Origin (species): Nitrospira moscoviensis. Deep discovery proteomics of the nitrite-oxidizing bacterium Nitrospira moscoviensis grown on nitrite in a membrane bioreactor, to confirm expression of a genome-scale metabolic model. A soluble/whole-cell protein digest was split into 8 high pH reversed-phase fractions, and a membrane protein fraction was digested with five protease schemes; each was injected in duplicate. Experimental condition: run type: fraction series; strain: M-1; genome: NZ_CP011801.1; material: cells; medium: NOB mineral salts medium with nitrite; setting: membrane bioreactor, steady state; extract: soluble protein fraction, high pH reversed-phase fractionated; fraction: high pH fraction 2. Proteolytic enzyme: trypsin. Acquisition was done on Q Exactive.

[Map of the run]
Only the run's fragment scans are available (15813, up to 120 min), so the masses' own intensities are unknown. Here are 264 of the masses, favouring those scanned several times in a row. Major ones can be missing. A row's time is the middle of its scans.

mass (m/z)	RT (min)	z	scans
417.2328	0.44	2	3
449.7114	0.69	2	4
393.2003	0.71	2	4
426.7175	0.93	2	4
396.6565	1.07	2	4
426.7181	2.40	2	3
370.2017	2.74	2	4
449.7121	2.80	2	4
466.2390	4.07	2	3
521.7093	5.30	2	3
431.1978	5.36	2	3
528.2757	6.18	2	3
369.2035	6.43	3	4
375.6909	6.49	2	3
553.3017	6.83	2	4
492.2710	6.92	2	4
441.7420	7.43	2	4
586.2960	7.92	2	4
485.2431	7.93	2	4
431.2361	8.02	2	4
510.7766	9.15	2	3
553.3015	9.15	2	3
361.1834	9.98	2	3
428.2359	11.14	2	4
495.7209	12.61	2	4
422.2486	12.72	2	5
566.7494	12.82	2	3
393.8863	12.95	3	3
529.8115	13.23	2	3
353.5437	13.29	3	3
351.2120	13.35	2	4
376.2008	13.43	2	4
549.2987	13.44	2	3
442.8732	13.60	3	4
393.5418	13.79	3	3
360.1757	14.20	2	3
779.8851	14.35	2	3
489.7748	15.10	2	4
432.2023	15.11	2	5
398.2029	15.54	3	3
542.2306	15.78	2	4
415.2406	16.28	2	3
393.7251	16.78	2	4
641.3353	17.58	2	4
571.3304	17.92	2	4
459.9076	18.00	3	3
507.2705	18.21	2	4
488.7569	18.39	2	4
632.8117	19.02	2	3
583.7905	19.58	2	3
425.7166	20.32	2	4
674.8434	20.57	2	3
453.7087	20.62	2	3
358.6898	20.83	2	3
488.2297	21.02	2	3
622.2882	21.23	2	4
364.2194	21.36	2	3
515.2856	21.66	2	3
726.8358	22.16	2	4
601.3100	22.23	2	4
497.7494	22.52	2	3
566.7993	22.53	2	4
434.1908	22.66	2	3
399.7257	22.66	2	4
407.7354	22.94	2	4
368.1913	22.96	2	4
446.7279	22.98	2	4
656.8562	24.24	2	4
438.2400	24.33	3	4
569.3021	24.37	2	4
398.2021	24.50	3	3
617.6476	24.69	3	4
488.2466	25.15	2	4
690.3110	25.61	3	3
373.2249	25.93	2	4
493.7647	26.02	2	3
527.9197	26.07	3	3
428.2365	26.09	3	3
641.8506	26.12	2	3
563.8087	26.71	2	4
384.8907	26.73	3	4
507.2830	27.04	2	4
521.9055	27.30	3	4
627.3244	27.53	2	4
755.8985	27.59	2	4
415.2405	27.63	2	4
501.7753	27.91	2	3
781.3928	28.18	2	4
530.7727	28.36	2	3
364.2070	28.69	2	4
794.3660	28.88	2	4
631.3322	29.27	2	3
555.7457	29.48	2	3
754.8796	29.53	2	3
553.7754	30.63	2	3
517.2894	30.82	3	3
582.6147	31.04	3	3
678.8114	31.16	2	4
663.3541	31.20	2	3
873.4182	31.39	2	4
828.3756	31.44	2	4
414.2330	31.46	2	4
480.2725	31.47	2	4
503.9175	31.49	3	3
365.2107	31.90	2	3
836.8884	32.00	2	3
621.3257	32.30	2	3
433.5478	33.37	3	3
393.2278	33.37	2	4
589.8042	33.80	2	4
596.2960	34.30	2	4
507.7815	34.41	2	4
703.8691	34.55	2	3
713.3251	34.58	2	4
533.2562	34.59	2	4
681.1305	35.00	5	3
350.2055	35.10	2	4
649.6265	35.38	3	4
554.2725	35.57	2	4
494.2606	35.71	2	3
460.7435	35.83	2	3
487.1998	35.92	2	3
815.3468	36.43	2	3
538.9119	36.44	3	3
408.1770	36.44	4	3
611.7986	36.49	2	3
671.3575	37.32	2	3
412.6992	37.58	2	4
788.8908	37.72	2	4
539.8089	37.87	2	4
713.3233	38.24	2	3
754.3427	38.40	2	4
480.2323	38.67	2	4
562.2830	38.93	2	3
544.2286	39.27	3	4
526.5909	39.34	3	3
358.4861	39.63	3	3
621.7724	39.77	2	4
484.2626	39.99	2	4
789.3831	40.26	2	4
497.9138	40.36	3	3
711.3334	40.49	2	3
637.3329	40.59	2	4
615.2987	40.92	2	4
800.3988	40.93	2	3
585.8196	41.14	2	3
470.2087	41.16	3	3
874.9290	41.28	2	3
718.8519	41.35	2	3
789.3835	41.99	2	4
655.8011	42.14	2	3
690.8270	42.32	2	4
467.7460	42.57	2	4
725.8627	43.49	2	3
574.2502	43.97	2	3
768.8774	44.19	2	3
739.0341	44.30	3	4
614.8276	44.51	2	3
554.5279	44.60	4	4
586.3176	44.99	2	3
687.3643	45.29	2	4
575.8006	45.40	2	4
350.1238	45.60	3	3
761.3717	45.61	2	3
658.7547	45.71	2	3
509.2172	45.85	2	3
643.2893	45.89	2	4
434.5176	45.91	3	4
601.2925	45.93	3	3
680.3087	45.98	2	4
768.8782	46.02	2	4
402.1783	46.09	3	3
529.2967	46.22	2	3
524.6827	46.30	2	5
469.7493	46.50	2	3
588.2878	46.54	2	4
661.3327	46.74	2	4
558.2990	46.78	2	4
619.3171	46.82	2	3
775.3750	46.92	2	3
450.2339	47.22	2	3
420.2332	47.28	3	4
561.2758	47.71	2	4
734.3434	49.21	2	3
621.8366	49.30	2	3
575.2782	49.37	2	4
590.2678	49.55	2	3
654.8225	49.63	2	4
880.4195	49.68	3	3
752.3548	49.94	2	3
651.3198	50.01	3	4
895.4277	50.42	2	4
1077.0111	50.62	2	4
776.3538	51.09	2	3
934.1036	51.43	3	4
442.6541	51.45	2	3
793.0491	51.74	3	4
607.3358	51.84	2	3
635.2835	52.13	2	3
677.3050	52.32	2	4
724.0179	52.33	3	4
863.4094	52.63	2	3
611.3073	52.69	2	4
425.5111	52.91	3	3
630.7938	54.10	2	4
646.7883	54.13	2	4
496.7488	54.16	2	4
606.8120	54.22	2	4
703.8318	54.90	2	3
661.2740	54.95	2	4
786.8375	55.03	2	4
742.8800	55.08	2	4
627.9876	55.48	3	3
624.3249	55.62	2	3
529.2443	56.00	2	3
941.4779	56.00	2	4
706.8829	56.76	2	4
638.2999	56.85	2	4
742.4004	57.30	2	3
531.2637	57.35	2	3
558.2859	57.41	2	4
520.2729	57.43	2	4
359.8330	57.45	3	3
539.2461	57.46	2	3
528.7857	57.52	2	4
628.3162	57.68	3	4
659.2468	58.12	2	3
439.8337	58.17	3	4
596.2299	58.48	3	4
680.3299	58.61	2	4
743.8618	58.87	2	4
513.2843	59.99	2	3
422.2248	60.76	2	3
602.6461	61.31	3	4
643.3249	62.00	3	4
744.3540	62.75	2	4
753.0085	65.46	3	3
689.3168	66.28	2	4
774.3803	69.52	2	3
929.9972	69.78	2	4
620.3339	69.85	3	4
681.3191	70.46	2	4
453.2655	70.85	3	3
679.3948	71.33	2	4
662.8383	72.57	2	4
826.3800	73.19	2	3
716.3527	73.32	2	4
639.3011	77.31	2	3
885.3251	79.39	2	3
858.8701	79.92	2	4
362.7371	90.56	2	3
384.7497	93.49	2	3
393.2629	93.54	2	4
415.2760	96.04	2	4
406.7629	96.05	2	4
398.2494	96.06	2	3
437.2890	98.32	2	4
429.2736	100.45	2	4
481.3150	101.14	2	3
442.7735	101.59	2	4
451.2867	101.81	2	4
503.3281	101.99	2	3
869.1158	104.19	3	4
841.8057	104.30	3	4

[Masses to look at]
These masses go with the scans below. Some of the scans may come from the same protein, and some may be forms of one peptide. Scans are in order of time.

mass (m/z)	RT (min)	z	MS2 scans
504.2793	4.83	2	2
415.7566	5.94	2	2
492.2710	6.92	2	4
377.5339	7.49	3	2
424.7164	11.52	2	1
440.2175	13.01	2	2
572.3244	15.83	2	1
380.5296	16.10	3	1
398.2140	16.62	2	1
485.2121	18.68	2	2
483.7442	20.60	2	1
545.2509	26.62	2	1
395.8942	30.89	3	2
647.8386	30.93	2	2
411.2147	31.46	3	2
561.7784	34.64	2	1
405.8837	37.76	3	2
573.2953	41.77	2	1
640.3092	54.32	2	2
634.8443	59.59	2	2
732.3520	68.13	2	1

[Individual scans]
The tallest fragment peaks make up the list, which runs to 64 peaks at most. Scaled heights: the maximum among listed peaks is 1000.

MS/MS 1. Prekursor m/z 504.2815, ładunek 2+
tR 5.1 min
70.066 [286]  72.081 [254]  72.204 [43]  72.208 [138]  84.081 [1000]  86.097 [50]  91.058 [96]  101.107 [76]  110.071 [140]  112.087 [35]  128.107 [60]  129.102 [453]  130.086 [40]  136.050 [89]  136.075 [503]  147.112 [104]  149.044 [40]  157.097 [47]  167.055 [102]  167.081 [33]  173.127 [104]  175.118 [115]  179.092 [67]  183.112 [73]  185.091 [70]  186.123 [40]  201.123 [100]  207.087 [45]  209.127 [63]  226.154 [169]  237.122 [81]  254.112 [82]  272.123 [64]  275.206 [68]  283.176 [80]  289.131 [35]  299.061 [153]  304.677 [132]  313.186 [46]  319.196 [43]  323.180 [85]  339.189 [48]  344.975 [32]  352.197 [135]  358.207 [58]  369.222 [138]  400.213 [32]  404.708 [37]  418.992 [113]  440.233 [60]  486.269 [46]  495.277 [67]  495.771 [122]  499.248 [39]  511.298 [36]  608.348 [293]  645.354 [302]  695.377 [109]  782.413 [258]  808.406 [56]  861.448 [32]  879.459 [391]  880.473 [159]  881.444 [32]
Rank 1: KPSSPAAPPR
Match probability: 99%
Protein: Lon protease (lon, A0A0K2GGH6)
Peak labels:
175.12  y1
369.22  y3
511.30  y5
608.35  y6
304.68  y6^2+
695.38  y7
782.41  y8
879.46  y9
440.23  y9^2+
226.15  b2
313.19  b3
400.21  b4
352.20  y3-NH3
339.19  y7-H2O^2+
861.45  y9-H2O
209.13  b2-NH3
101.11  a1
495.28  prec-H2O^2+
495.77  prec-NH3^2+
254.11  internal-PSS-H2O
272.12  internal-PSS
70.07  Imm-P
84.08  Imm-K-NH3
112.09  Imm-R-NH3

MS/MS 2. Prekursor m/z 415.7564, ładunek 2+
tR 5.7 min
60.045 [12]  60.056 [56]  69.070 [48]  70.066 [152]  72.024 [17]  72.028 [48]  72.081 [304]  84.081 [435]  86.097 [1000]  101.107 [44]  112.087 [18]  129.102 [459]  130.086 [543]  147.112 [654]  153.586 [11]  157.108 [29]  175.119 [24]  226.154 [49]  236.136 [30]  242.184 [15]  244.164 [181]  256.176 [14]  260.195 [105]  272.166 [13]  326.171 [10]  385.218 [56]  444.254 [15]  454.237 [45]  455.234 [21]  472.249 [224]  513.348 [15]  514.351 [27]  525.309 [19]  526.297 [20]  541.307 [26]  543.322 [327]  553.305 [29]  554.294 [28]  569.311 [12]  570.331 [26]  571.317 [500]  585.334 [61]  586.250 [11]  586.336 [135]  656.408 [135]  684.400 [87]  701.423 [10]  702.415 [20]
Rank 1: RVESVIK
Match probability: 99%
Protein: 2-oxoacid:ferredoxin oxidoreductase, beta subunit (forB, A0A0K2G8D4)
Peak labels:
147.11  y1
260.20  y2
256.18  b2
385.22  b3
472.25  b4
571.32  b5
684.40  b6
129.10  y1-H2O
130.09  y1-NH3
242.18  y2-H2O
454.24  b4-H2O
553.31  b5-H2O
554.29  b5-NH3
444.25  a4
543.32  a5
656.41  a6
60.05  Imm-S
72.08  Imm-V
84.08  Imm-K-NH3
86.10  Imm-L/I
101.11  Imm-K
112.09  Imm-R-NH3

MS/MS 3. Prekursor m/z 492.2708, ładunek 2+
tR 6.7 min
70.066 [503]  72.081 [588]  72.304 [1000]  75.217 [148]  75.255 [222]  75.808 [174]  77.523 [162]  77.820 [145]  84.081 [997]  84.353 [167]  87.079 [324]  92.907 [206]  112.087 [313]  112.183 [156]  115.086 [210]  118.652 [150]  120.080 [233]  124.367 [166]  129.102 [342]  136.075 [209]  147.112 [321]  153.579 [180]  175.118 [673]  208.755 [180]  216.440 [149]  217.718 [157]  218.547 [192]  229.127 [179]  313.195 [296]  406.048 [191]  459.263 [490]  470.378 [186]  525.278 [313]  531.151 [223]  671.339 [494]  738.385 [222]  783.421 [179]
Rank 1: VGRPDAAAAR
Match probability: 90%
Protein: Proteasome-associated ATPase (arc, A0A0K2GG68)
Peak labels:
175.12  y1
459.26  y5
671.34  y7
313.20  b3
525.28  b5
738.39  b8
229.13  y2-NH3
129.10  a2
70.07  Imm-P
72.08  Imm-V
112.09  Imm-R-NH3

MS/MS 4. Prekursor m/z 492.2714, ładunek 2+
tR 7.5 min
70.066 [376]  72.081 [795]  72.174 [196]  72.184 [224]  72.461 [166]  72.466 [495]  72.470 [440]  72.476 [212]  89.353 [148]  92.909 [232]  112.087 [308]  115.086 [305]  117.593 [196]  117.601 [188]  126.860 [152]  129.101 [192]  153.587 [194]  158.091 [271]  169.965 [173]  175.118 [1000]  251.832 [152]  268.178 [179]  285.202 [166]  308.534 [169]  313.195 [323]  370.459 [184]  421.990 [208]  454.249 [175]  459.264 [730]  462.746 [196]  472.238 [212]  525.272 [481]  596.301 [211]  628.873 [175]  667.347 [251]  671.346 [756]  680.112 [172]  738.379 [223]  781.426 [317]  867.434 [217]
Same precursor as scan 3. Shared peaks include scan 3's b3, b5, b8, y1, y5 and y7.
Rank 1: VGRPDAAAAR
Match probability: 99%
Protein: Proteasome-associated ATPase (arc, A0A0K2GG68)
Peak labels:
175.12  y1
459.26  y5
671.35  y7
313.20  b3
525.27  b5
596.30  b6
667.35  b7
738.38  b8
158.09  y1-NH3
867.43  y9-NH3
129.10  a2
285.20  a3
70.07  Imm-P
72.08  Imm-V
112.09  Imm-R-NH3

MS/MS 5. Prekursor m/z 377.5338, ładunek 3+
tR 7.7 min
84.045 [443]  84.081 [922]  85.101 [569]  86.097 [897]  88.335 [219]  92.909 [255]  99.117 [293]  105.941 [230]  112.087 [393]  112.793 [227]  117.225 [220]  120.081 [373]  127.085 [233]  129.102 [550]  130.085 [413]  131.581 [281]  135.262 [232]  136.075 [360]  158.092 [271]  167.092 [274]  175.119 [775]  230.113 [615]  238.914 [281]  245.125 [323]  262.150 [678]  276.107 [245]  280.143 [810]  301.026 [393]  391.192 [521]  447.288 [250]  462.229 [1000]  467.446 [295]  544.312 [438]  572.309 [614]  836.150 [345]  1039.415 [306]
Rank 1: RTISGGPAESR
Match probability: 99%
Protein: Proteasome-associated ATPase (arc, A0A0K2GG68)
Peak labels:
175.12  y1
262.15  y2
131.58  y2^2+
391.19  y3
462.23  y4
280.14  y5^2+
572.31  b6
158.09  y1-NH3
245.13  y2-NH3
84.05  Imm-E-H2O
86.10  Imm-L/I
112.09  Imm-R-NH3

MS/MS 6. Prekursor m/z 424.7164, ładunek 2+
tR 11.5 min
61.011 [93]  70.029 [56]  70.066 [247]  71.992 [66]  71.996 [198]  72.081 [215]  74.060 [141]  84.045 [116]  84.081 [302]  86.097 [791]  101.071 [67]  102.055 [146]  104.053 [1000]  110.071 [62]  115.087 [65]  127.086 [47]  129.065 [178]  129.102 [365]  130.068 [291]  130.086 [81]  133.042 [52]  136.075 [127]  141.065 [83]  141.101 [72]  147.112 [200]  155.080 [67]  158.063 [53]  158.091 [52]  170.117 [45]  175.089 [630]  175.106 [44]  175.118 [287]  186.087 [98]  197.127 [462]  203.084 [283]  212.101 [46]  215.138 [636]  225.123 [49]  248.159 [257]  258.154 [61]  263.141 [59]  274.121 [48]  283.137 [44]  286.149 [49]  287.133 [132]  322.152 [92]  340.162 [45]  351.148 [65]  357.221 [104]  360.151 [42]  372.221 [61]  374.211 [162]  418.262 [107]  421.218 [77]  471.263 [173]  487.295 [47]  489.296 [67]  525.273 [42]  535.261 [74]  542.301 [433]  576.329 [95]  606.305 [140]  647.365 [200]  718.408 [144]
Rank 1: EIANVM(ox)R
Match probability: 90%
Protein: Lon protease (lon, A0A0K2GGH6)
Peak labels:
175.12  y1
322.15  y2
421.22  y3
535.26  y4
606.31  y5
158.09  y1-NH3
258.15  y2-CH4SO
357.22  y3-CH4SO
471.26  y4-CH4SO
542.30  y5-CH4SO
225.12  b2-H2O
102.06  a1
215.14  a2
72.08  Imm-V
84.05  Imm-E-H2O
86.10  Imm-L/I
104.05  Imm-M
Another precursor seems to contribute: MAASAGITK/2 at m/z 425.23, with y1 147.11, b2 203.08, y2 248.16, b3 274.12, y4 418.26, y5 489.30, y6 576.33, y7 647.37, y8 718.41

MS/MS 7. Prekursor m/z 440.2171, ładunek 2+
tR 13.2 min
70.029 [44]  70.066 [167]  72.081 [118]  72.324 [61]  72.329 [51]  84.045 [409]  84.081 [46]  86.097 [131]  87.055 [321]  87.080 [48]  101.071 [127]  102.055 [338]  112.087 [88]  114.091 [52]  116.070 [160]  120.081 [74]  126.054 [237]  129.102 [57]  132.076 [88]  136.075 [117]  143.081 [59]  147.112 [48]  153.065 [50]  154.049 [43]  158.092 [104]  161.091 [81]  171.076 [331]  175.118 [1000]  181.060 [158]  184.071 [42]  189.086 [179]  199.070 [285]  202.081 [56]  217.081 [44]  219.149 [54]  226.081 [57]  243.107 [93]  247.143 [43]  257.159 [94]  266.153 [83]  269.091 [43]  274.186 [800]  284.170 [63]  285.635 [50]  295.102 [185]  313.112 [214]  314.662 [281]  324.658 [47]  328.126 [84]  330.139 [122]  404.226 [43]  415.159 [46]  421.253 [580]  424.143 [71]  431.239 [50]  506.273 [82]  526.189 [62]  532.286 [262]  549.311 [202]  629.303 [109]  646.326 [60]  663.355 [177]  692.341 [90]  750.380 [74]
Rank 1: ESNQFVR
Match probability: 99%
Protein: Putative Hydrolase, beta-lactamase-like (NITMOv2_3709, A0A0K2GGN3)
Peak labels:
175.12  y1
274.19  y2
421.25  y3
549.31  y4
663.36  y5
750.38  y6
217.08  b2
158.09  y1-NH3
257.16  y2-NH3
404.23  y3-NH3
532.29  y4-NH3
646.33  y5-NH3
199.07  b2-H2O
313.11  b3-H2O
102.06  a1
189.09  a2
184.07  internal-SN-H2O
202.08  internal-SN
219.15  internal-FV-CO
243.11  internal-NQ
247.14  internal-FV
330.14  internal-SNQ
72.08  Imm-V
84.05  Imm-E-H2O
87.06  Imm-N
101.07  Imm-Q
112.09  Imm-R-NH3
120.08  Imm-F

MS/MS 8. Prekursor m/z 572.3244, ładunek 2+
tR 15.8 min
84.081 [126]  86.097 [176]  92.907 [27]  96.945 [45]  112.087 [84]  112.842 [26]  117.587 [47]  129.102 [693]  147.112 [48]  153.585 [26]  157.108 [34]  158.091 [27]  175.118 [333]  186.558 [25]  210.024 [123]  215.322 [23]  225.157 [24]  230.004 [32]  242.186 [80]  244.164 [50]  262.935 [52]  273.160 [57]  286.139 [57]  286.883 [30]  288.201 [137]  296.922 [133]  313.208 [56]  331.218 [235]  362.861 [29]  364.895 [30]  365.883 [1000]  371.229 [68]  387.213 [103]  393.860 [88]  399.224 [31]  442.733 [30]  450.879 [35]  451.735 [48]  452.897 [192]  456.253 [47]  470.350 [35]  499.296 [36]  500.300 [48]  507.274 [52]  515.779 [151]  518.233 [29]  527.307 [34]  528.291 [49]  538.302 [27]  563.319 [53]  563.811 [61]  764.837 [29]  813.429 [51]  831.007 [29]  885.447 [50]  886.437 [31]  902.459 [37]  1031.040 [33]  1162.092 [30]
Rank 1: IKELDVDRR
Match probability: 99%
Protein: 3-hydroxyacyl-[acyl-carrier-protein] dehydratase FabZ (fabZ, A0A0K2GGH0)
Peak labels:
175.12  y1
331.22  y2
273.16  y4^2+
387.21  y6^2+
902.46  y7
451.74  y7^2+
515.78  y8^2+
242.19  b2
371.23  b3
813.43  b7
157.11  y1-H2O
158.09  y1-NH3
313.21  y2-H2O
527.31  y4-H2O
528.29  y4-NH3
885.45  y7-NH3
442.73  y7-H2O^2+
507.27  y8-NH3^2+
225.16  b2-NH3
563.32  prec-H2O^2+
563.81  prec-NH3^2+
84.08  Imm-K-NH3
86.10  Imm-L/I
112.09  Imm-R-NH3

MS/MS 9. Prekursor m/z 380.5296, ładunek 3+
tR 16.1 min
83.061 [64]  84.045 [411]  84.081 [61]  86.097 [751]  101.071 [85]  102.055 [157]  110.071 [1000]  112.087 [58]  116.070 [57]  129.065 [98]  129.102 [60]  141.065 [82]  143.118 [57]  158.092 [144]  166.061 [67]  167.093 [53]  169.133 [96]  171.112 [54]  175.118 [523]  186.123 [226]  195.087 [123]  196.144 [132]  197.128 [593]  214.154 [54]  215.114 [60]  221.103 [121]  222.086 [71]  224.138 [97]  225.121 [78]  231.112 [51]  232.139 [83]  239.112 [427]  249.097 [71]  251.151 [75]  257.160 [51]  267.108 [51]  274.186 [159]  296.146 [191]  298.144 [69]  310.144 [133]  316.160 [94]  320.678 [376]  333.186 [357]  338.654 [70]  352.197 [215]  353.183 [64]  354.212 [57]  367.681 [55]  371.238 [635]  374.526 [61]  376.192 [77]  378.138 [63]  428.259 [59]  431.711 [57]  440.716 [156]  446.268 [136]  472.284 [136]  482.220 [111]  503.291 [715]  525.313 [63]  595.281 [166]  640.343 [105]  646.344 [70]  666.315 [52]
Rank 1: QLEEHGITGR
Match probability: 99%
Protein: Lon protease (lon, A0A0K2GGH6)
Peak labels:
175.12  y1
232.14  y2
333.19  y3
446.27  y4
503.29  y5
640.34  y6
320.68  y6^2+
158.09  y1-NH3
215.11  y2-NH3
316.16  y3-NH3
428.26  y4-H2O
376.19  y7-H2O^2+
440.72  y8-H2O^2+
224.14  b2-H2O
225.12  b2-NH3
353.18  b3-H2O
482.22  b4-H2O
310.14  b5-H2O^2+
338.65  b6-H2O^2+
101.07  a1
214.15  a2
374.53  prec-H2O^3+
143.12  internal-GI-CO
167.09  internal-HG-CO
171.11  internal-GI
195.09  internal-HG
249.10  internal-EH-H2O
267.11  internal-EH
84.05  Imm-E-H2O
86.10  Imm-L/I
102.06  Imm-E
110.07  Imm-H
112.09  Imm-R-NH3
Another precursor seems to contribute: THLQDATPVR/3 at m/z 379.87, with b2 239.11, y2 274.19, b3 352.20, y3 371.24, y4 472.28, b5 595.28, b6 666.32

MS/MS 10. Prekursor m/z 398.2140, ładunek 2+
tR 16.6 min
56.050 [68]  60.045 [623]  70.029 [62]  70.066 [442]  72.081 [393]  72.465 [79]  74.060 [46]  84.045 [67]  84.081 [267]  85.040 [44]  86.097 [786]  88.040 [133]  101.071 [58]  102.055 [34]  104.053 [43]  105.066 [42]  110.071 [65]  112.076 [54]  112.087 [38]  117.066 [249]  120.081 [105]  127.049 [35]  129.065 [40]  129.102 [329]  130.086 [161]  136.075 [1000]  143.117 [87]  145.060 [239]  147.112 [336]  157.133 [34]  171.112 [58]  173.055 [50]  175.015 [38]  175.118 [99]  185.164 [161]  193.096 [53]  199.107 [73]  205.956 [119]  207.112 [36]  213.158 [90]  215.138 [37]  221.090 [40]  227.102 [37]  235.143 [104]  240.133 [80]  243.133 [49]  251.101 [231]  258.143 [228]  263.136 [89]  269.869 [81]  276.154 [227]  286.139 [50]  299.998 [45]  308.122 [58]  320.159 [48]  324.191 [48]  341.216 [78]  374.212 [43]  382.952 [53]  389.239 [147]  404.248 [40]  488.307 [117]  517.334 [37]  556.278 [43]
Rank 1: SGYVIEK
Match probability: 99%
Protein: Proteasome-associated ATPase (arc, A0A0K2GG68)
Peak labels:
147.11  y1
276.15  y2
389.24  y3
488.31  y4
145.06  b2
308.12  b3
129.10  y1-H2O
130.09  y1-NH3
258.14  y2-H2O
127.05  b2-H2O
60.05  a1
117.07  a2
185.16  internal-VI-CO
193.10  internal-GY-CO
213.16  internal-VI
215.14  internal-IE-CO
221.09  internal-GY
235.14  internal-YV-CO
243.13  internal-IE
263.14  internal-YV
320.16  internal-GYV
72.08  Imm-V
84.05  Imm-E-H2O
84.08  Imm-K-NH3
86.10  Imm-L/I
102.06  Imm-E
136.08  Imm-Y

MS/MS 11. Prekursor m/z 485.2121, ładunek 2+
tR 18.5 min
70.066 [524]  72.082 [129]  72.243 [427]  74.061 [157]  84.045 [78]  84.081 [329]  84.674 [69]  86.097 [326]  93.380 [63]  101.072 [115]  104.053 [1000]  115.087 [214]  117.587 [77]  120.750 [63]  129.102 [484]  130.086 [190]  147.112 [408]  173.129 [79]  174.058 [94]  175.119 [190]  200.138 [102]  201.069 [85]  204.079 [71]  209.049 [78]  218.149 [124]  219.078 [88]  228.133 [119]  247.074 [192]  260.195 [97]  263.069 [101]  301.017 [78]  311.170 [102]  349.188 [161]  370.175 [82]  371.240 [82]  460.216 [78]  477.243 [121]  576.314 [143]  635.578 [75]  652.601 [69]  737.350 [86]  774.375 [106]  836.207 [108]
Rank 1: MDM(ox)VQMAK
Match probability: 65%
Also possible: M(ox)DMVQMAK (confidence 35%)
Protein: 2-oxoacid:ferredoxin oxidoreductase, beta subunit (forB, A0A0K2G8D4)
Peak labels (first sequence):
147.11  y1
218.15  y2
349.19  y3
477.24  y4
576.31  y5
247.07  b2
129.10  y1-H2O
130.09  y1-NH3
200.14  y2-H2O
460.22  y4-NH3
774.38  y7-CH4SO
219.08  a2
72.08  Imm-V
84.05  Imm-Q-NH3
84.08  Imm-K-NH3
101.07  Imm-Q
104.05  Imm-M

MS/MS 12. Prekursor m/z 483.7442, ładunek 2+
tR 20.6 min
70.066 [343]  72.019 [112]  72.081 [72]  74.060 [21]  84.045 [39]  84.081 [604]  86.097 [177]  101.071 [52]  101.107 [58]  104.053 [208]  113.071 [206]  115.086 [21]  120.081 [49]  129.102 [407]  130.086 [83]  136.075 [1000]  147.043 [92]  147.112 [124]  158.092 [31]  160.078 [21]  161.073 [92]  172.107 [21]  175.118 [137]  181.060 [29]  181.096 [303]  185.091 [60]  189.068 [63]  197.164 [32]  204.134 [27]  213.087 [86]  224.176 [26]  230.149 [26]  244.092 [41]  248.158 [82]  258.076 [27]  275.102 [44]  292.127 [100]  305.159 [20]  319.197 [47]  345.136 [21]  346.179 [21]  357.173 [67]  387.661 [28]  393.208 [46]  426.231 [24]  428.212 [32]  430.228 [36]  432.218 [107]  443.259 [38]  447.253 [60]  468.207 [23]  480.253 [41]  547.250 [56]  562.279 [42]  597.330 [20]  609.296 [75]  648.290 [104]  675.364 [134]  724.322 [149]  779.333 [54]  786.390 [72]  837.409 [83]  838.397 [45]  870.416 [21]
Rank 1: YQLDQATK
Match probability: 99%
Protein: Proteasome-associated ATPase (arc, A0A0K2GG68)
Peak labels:
147.11  y1
248.16  y2
319.20  y3
447.25  y4
562.28  y5
675.36  y6
292.13  b2
648.29  b5
129.10  y1-H2O
130.09  y1-NH3
230.15  y2-H2O
430.23  y4-NH3
786.39  y7-NH3
393.21  y7-H2O^2+
275.10  b2-NH3
357.17  internal-QLD
428.21  internal-LDQA
74.06  Imm-T
84.05  Imm-Q-NH3
84.08  Imm-K-NH3
86.10  Imm-L/I
101.07  Imm-Q
101.11  Imm-K
136.08  Imm-Y
Another precursor seems to contribute: KLDEASFR/2 at m/z 483.26, with y1 175.12, y4 480.25, y5 609.30, y6 724.32, y7 837.41

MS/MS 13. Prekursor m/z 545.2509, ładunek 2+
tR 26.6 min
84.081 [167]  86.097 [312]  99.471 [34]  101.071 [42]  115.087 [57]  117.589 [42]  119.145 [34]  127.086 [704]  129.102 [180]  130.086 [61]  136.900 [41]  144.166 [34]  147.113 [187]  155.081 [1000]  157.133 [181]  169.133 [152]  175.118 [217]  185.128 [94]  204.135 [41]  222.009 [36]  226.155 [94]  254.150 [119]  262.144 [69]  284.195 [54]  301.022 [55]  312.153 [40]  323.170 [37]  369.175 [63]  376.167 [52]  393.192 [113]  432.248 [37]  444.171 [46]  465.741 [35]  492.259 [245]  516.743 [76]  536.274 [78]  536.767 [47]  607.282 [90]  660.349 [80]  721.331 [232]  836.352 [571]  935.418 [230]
Rank 1: GPVDNDVMSR
Match probability: 99%
Protein: Pyruvate carboxylase subunit B (pycB, A0A0K2G978)
Peak labels:
175.12  y1
393.19  y3
492.26  y4
607.28  y5
721.33  y6
836.35  y7
935.42  y8
516.74  y9^2+
155.08  b2
254.15  b3
369.18  b4
376.17  y3-NH3
127.09  a2
226.16  a3
312.15  internal-PVD
444.17  internal-VDND

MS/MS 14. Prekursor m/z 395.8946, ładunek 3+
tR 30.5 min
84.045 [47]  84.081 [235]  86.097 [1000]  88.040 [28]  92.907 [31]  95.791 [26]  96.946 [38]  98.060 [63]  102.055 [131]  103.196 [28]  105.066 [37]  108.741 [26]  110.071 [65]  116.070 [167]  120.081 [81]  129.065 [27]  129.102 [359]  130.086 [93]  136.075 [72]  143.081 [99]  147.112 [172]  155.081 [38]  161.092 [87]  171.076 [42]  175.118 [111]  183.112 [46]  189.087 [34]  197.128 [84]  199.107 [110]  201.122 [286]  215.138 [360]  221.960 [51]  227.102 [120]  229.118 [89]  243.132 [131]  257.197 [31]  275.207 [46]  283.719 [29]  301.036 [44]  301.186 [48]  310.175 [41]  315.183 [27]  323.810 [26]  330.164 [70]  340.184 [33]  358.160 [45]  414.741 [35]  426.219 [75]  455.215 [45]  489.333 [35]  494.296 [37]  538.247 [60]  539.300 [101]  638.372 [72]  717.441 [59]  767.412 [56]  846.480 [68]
Rank 1: LEPELDTIKK
Match probability: 99%
Protein: Pyruvate carboxylase subunit B (pycB, A0A0K2G978)
Peak labels:
147.11  y1
275.21  y2
489.33  y4
717.44  y6
846.48  y7
315.18  y8^3+
243.13  b2
340.18  b3
129.10  y1-H2O
130.09  y1-NH3
257.20  y2-H2O
414.74  y7-H2O^2+
215.14  a2
330.16  internal-LDT
358.16  internal-ELD
84.05  Imm-E-H2O
84.08  Imm-K-NH3
86.10  Imm-L/I
88.04  Imm-D
102.06  Imm-E

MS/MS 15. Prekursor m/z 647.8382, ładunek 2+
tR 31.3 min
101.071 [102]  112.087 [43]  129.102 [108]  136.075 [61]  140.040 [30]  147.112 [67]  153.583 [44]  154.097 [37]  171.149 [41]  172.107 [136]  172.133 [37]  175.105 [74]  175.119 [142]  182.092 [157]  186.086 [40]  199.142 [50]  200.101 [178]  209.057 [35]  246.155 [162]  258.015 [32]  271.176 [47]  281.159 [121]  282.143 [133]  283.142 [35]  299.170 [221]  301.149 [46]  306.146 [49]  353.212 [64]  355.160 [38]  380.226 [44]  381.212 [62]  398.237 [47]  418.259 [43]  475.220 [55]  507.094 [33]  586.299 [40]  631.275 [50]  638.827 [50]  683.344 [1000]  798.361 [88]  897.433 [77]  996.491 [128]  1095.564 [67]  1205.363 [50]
Rank 1: QAVVVDPGGAPER
Match probability: 99%
Protein: Putative Hydrolase, beta-lactamase-like (NITMOv2_3709, A0A0K2GGN3)
Peak labels:
175.12  y1
586.30  y6
683.34  y7
798.36  y8
897.43  y9
996.49  y10
1095.56  y11
200.10  b2
299.17  b3
398.24  b4
182.09  b2-H2O
281.16  b3-H2O
282.14  b3-NH3
380.23  b4-H2O
381.21  b4-NH3
101.07  a1
172.11  a2
271.18  a3
638.83  prec-H2O^2+
171.15  internal-VV-CO
186.09  internal-GGA
199.14  internal-VV
355.16  internal-GAPE
112.09  Imm-R-NH3

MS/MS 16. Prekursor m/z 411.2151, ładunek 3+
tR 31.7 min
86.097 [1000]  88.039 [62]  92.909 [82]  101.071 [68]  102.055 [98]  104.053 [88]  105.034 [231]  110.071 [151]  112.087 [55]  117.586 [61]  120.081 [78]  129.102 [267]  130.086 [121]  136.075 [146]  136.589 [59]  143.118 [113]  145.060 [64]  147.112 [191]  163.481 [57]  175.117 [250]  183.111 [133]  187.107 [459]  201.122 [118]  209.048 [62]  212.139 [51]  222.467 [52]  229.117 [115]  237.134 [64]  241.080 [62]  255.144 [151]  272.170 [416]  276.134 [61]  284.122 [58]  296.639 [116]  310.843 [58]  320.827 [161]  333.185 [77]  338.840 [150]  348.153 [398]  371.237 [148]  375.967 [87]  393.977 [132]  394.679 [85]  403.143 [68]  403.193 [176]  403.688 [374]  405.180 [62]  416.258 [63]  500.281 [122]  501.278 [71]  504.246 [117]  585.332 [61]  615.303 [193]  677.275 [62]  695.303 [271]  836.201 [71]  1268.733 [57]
Rank 1: M(ox)KEVLDEVPR
Match probability: 99%
Protein: Pyruvate carboxylase subunit B (pycB, A0A0K2G978)
Peak labels:
175.12  y1
272.17  y2
136.59  y2^2+
371.24  y3
500.28  y4
615.30  y5
276.13  b2
405.18  b3
504.25  b4
255.14  y2-NH3
212.14  b2-CH4SO
86.10  Imm-L/I
88.04  Imm-D
102.06  Imm-E
104.05  Imm-M
112.09  Imm-R-NH3

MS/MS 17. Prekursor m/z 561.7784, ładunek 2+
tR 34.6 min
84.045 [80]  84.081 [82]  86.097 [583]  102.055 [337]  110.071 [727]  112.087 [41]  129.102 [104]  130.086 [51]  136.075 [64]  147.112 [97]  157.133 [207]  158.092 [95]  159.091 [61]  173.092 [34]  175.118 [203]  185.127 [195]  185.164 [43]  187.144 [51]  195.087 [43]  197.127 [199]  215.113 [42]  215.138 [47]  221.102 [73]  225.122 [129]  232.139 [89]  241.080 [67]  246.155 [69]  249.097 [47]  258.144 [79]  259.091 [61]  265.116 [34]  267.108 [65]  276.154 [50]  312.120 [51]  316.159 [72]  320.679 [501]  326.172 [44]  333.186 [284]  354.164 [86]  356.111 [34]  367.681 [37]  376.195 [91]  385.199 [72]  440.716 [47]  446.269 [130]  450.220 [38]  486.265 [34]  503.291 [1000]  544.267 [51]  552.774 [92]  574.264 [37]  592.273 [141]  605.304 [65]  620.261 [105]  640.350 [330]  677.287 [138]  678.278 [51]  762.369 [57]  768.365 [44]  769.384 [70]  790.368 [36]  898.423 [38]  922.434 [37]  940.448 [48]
Compared with scan 9, the neutral mass is about 17.02 Da lighter. Shared peaks include scan 9's y1, y2, y3, y4, y5, y6 and y6^2+.
Rank 1: (pyro)-QLEEHGITGR
Match probability: 99%
Protein: Lon protease (lon, A0A0K2GGH6)
Peak labels:
175.12  y1
232.14  y2
333.19  y3
446.27  y4
503.29  y5
640.35  y6
320.68  y6^2+
769.38  y7
385.20  y7^2+
225.12  b2
354.16  b3
620.26  b5
677.29  b6
790.37  b7
158.09  y1-NH3
215.11  y2-NH3
316.16  y3-NH3
486.27  y5-NH3
376.20  y7-H2O^2+
440.72  y8-H2O^2+
84.05  a1
197.13  a2
326.17  a3
592.27  a5
762.37  a7
552.77  prec-H2O^2+
187.14  internal-IT-CO
195.09  internal-HG
215.14  internal-IT
241.08  internal-EE-H2O
249.10  internal-EH-H2O
259.09  internal-EE
267.11  internal-EH
86.10  Imm-L/I
102.06  Imm-E
110.07  Imm-H
112.09  Imm-R-NH3

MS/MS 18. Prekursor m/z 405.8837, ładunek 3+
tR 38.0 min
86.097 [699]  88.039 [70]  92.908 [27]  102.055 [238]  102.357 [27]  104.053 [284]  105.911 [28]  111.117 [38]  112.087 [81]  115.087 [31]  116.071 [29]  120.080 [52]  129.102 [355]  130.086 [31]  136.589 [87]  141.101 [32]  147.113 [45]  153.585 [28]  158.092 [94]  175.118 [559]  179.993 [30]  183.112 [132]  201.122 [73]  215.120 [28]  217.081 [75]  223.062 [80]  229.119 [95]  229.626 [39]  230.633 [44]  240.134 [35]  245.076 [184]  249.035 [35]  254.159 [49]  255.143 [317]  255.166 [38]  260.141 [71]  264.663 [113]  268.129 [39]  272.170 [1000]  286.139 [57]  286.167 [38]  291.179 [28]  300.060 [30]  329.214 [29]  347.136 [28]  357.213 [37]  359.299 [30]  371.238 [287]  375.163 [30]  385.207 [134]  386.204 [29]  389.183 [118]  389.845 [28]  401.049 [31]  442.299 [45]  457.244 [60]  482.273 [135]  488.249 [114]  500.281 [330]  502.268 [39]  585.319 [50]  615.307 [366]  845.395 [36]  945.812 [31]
Against scan 16, the neutral mass is about 15.99 Da lighter. Recurring here: scan 16's y1, y2, y2^2+, y3, y4 and y5. Shifted by that mass: scan 16's b2 to 260.14, b3 to 389.18, b4 to 488.25.
Rank 1: MKEVLDEVPR
Match probability: 98%
Protein: Pyruvate carboxylase subunit B (pycB, A0A0K2G978)
Peak labels:
175.12  y1
272.17  y2
136.59  y2^2+
371.24  y3
500.28  y4
615.31  y5
260.14  b2
389.18  b3
488.25  b4
845.40  b7
158.09  y1-NH3
254.16  y2-H2O
255.14  y2-NH3
482.27  y4-H2O
201.12  internal-EV-CO
217.08  internal-DE-CO
229.12  internal-EV
245.08  internal-DE
357.21  internal-KEV
86.10  Imm-L/I
88.04  Imm-D
102.06  Imm-E
104.05  Imm-M
112.09  Imm-R-NH3

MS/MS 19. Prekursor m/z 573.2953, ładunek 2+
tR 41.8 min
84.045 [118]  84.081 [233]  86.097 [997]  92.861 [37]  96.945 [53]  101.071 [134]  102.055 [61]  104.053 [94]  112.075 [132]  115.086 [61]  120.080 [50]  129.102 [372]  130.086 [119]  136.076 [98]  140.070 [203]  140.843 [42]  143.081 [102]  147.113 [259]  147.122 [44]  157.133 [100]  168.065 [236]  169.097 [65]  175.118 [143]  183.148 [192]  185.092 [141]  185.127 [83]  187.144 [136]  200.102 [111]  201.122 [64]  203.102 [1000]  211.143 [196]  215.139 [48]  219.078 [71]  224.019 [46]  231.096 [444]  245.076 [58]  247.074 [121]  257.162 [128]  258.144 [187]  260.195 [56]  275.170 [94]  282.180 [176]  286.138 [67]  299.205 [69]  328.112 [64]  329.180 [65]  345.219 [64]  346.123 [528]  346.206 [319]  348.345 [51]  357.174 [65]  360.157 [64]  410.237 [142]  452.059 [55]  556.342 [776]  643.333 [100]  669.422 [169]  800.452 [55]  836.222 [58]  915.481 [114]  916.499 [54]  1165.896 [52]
Rank 1: TEDMLPIAQK
Match probability: 99%
Protein: Pyruvate carboxylase subunit B (pycB, A0A0K2G978)
Peak labels:
147.11  y1
275.17  y2
346.21  y3
556.34  y5
669.42  y6
231.10  b2
346.12  b3
129.10  y1-H2O
130.09  y1-NH3
258.14  y2-NH3
329.18  y3-NH3
328.11  b3-H2O
203.10  a2
157.13  internal-IA-CO
183.15  internal-LP-CO
185.13  internal-IA
200.10  internal-AQ
211.14  internal-LP
219.08  internal-DM-CO
245.08  internal-ED
247.07  internal-DM
282.18  internal-PIA
360.16  internal-DML
410.24  internal-PIAQ
84.05  Imm-E-H2O
84.08  Imm-K-NH3
86.10  Imm-L/I
101.07  Imm-Q
102.06  Imm-E
104.05  Imm-M

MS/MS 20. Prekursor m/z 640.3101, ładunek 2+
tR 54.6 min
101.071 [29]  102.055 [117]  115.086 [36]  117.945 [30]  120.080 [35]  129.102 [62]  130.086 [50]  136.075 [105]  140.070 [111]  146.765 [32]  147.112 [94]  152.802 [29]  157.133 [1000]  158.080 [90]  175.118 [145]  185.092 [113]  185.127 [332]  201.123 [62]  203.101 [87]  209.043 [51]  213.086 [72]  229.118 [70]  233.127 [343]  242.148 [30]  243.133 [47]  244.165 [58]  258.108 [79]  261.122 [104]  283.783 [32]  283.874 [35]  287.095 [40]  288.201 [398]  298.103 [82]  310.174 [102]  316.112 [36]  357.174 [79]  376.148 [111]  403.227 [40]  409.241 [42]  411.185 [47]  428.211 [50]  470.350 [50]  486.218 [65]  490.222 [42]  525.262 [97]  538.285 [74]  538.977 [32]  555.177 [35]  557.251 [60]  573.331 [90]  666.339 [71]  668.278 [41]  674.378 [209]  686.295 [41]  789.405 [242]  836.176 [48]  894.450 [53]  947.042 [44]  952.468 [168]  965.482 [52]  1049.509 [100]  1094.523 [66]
Rank 1: ETPYDTGLDLR
Match probability: 99%
Protein: Pyruvate carboxylase subunit B (pycB, A0A0K2G978)
Peak labels:
175.12  y1
288.20  y2
403.23  y3
573.33  y5
674.38  y6
789.41  y7
952.47  y8
1049.51  y9
525.26  y9^2+
213.09  b2-H2O
102.06  a1
203.10  a2
376.15  internal-PYD
136.08  Imm-Y

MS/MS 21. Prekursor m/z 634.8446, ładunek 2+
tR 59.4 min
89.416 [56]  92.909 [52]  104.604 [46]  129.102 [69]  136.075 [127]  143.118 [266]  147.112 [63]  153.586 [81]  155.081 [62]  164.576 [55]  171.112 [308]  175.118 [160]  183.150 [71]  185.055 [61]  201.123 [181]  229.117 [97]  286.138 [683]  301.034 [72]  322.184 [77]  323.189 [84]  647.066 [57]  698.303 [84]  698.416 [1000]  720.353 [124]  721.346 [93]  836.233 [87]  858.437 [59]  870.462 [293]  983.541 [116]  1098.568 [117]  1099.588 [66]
Rank 1: VADLGDPLLAER
Match probability: 90%
Protein: Proteasome-associated ATPase (arc, A0A0K2GG68)
Peak labels:
175.12  y1
698.42  y6
870.46  y8
983.54  y9
1098.57  y10
171.11  b2
286.14  b3
143.12  a2
201.12  internal-DL-CO
229.12  internal-DL

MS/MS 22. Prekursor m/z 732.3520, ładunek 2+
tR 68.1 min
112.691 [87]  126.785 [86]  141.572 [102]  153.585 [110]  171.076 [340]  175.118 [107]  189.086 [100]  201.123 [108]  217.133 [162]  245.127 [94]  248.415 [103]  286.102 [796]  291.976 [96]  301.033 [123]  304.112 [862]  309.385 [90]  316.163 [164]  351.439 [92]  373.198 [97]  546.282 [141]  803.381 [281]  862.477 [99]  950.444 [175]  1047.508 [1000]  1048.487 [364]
Rank 1: STDLPFAADELER
Match probability: 99%
Protein: Proteasome-associated ATPase (arc, A0A0K2GG68)
Peak labels:
175.12  y1
546.28  y4
950.44  y8
1047.51  y9
189.09  b2
304.11  b3
803.38  b8
171.08  b2-H2O
286.10  b3-H2O
217.13  internal-PF-CO
245.13  internal-PF
316.16  internal-PFA

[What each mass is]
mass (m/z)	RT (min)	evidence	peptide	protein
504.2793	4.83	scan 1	KPSSPAAPPR	lon
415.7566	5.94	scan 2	RVESVIK	forB
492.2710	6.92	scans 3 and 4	VGRPDAAAAR	arc
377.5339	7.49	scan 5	RTISGGPAESR	arc
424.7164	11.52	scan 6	EIANVM(ox)R	lon
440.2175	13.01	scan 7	ESNQFVR	Putative Hydrolase, beta-lactamase-like (A0A0K2GGN3)
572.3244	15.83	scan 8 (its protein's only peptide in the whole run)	IKELDVDRR	fabZ (rests on one peptide)
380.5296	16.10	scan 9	QLEEHGITGR	lon
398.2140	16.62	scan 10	SGYVIEK	arc
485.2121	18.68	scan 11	MDM(ox)VQMAK (site uncertain)	forB
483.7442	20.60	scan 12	YQLDQATK	arc
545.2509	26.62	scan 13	GPVDNDVMSR	pycB
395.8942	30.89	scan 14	LEPELDTIKK	pycB
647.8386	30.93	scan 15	QAVVVDPGGAPER	Putative Hydrolase, beta-lactamase-like (A0A0K2GGN3)
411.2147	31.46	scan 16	M(ox)KEVLDEVPR	pycB
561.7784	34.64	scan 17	(pyro)-QLEEHGITGR	lon
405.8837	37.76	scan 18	MKEVLDEVPR	pycB
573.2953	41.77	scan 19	TEDMLPIAQK	pycB
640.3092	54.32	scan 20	ETPYDTGLDLR	pycB
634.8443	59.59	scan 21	VADLGDPLLAER	arc
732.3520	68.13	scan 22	STDLPFAADELER	arc

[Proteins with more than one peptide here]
- Scans 1, 6, 9 and 17: 3 peptides of Lon protease (lon, A0A0K2GGH6). These scans cover residues 523-532, 560-566 and 795-804 of its 835 residues.
- Scans 2 and 11: 2 peptides of 2-oxoacid:ferredoxin oxidoreductase, beta subunit (forB, A0A0K2G8D4). These scans cover residues 189-196 and 213-219 of its 299 residues.
- Scans 3, 4, 5, 10, 12, 21 and 22: 6 peptides of Proteasome-associated ATPase (arc, A0A0K2GG68). These scans cover residues 65-72, 188-199, 212-218, 420-429, 437-449 and 568-578 of its 589 residues.
- Scans 7 and 15: 2 peptides of Putative Hydrolase, beta-lactamase-like (NITMOv2_3709, A0A0K2GGN3). These scans cover residues 28-40 and 205-211 of its 213 residues.
- Scans 13, 14, 16, 18, 19 and 20: 5 peptides of Pyruvate carboxylase subunit B (pycB, A0A0K2G978). These scans cover residues 66-75, 292-302, 358-367, 419-428 and 444-453 of its 651 residues.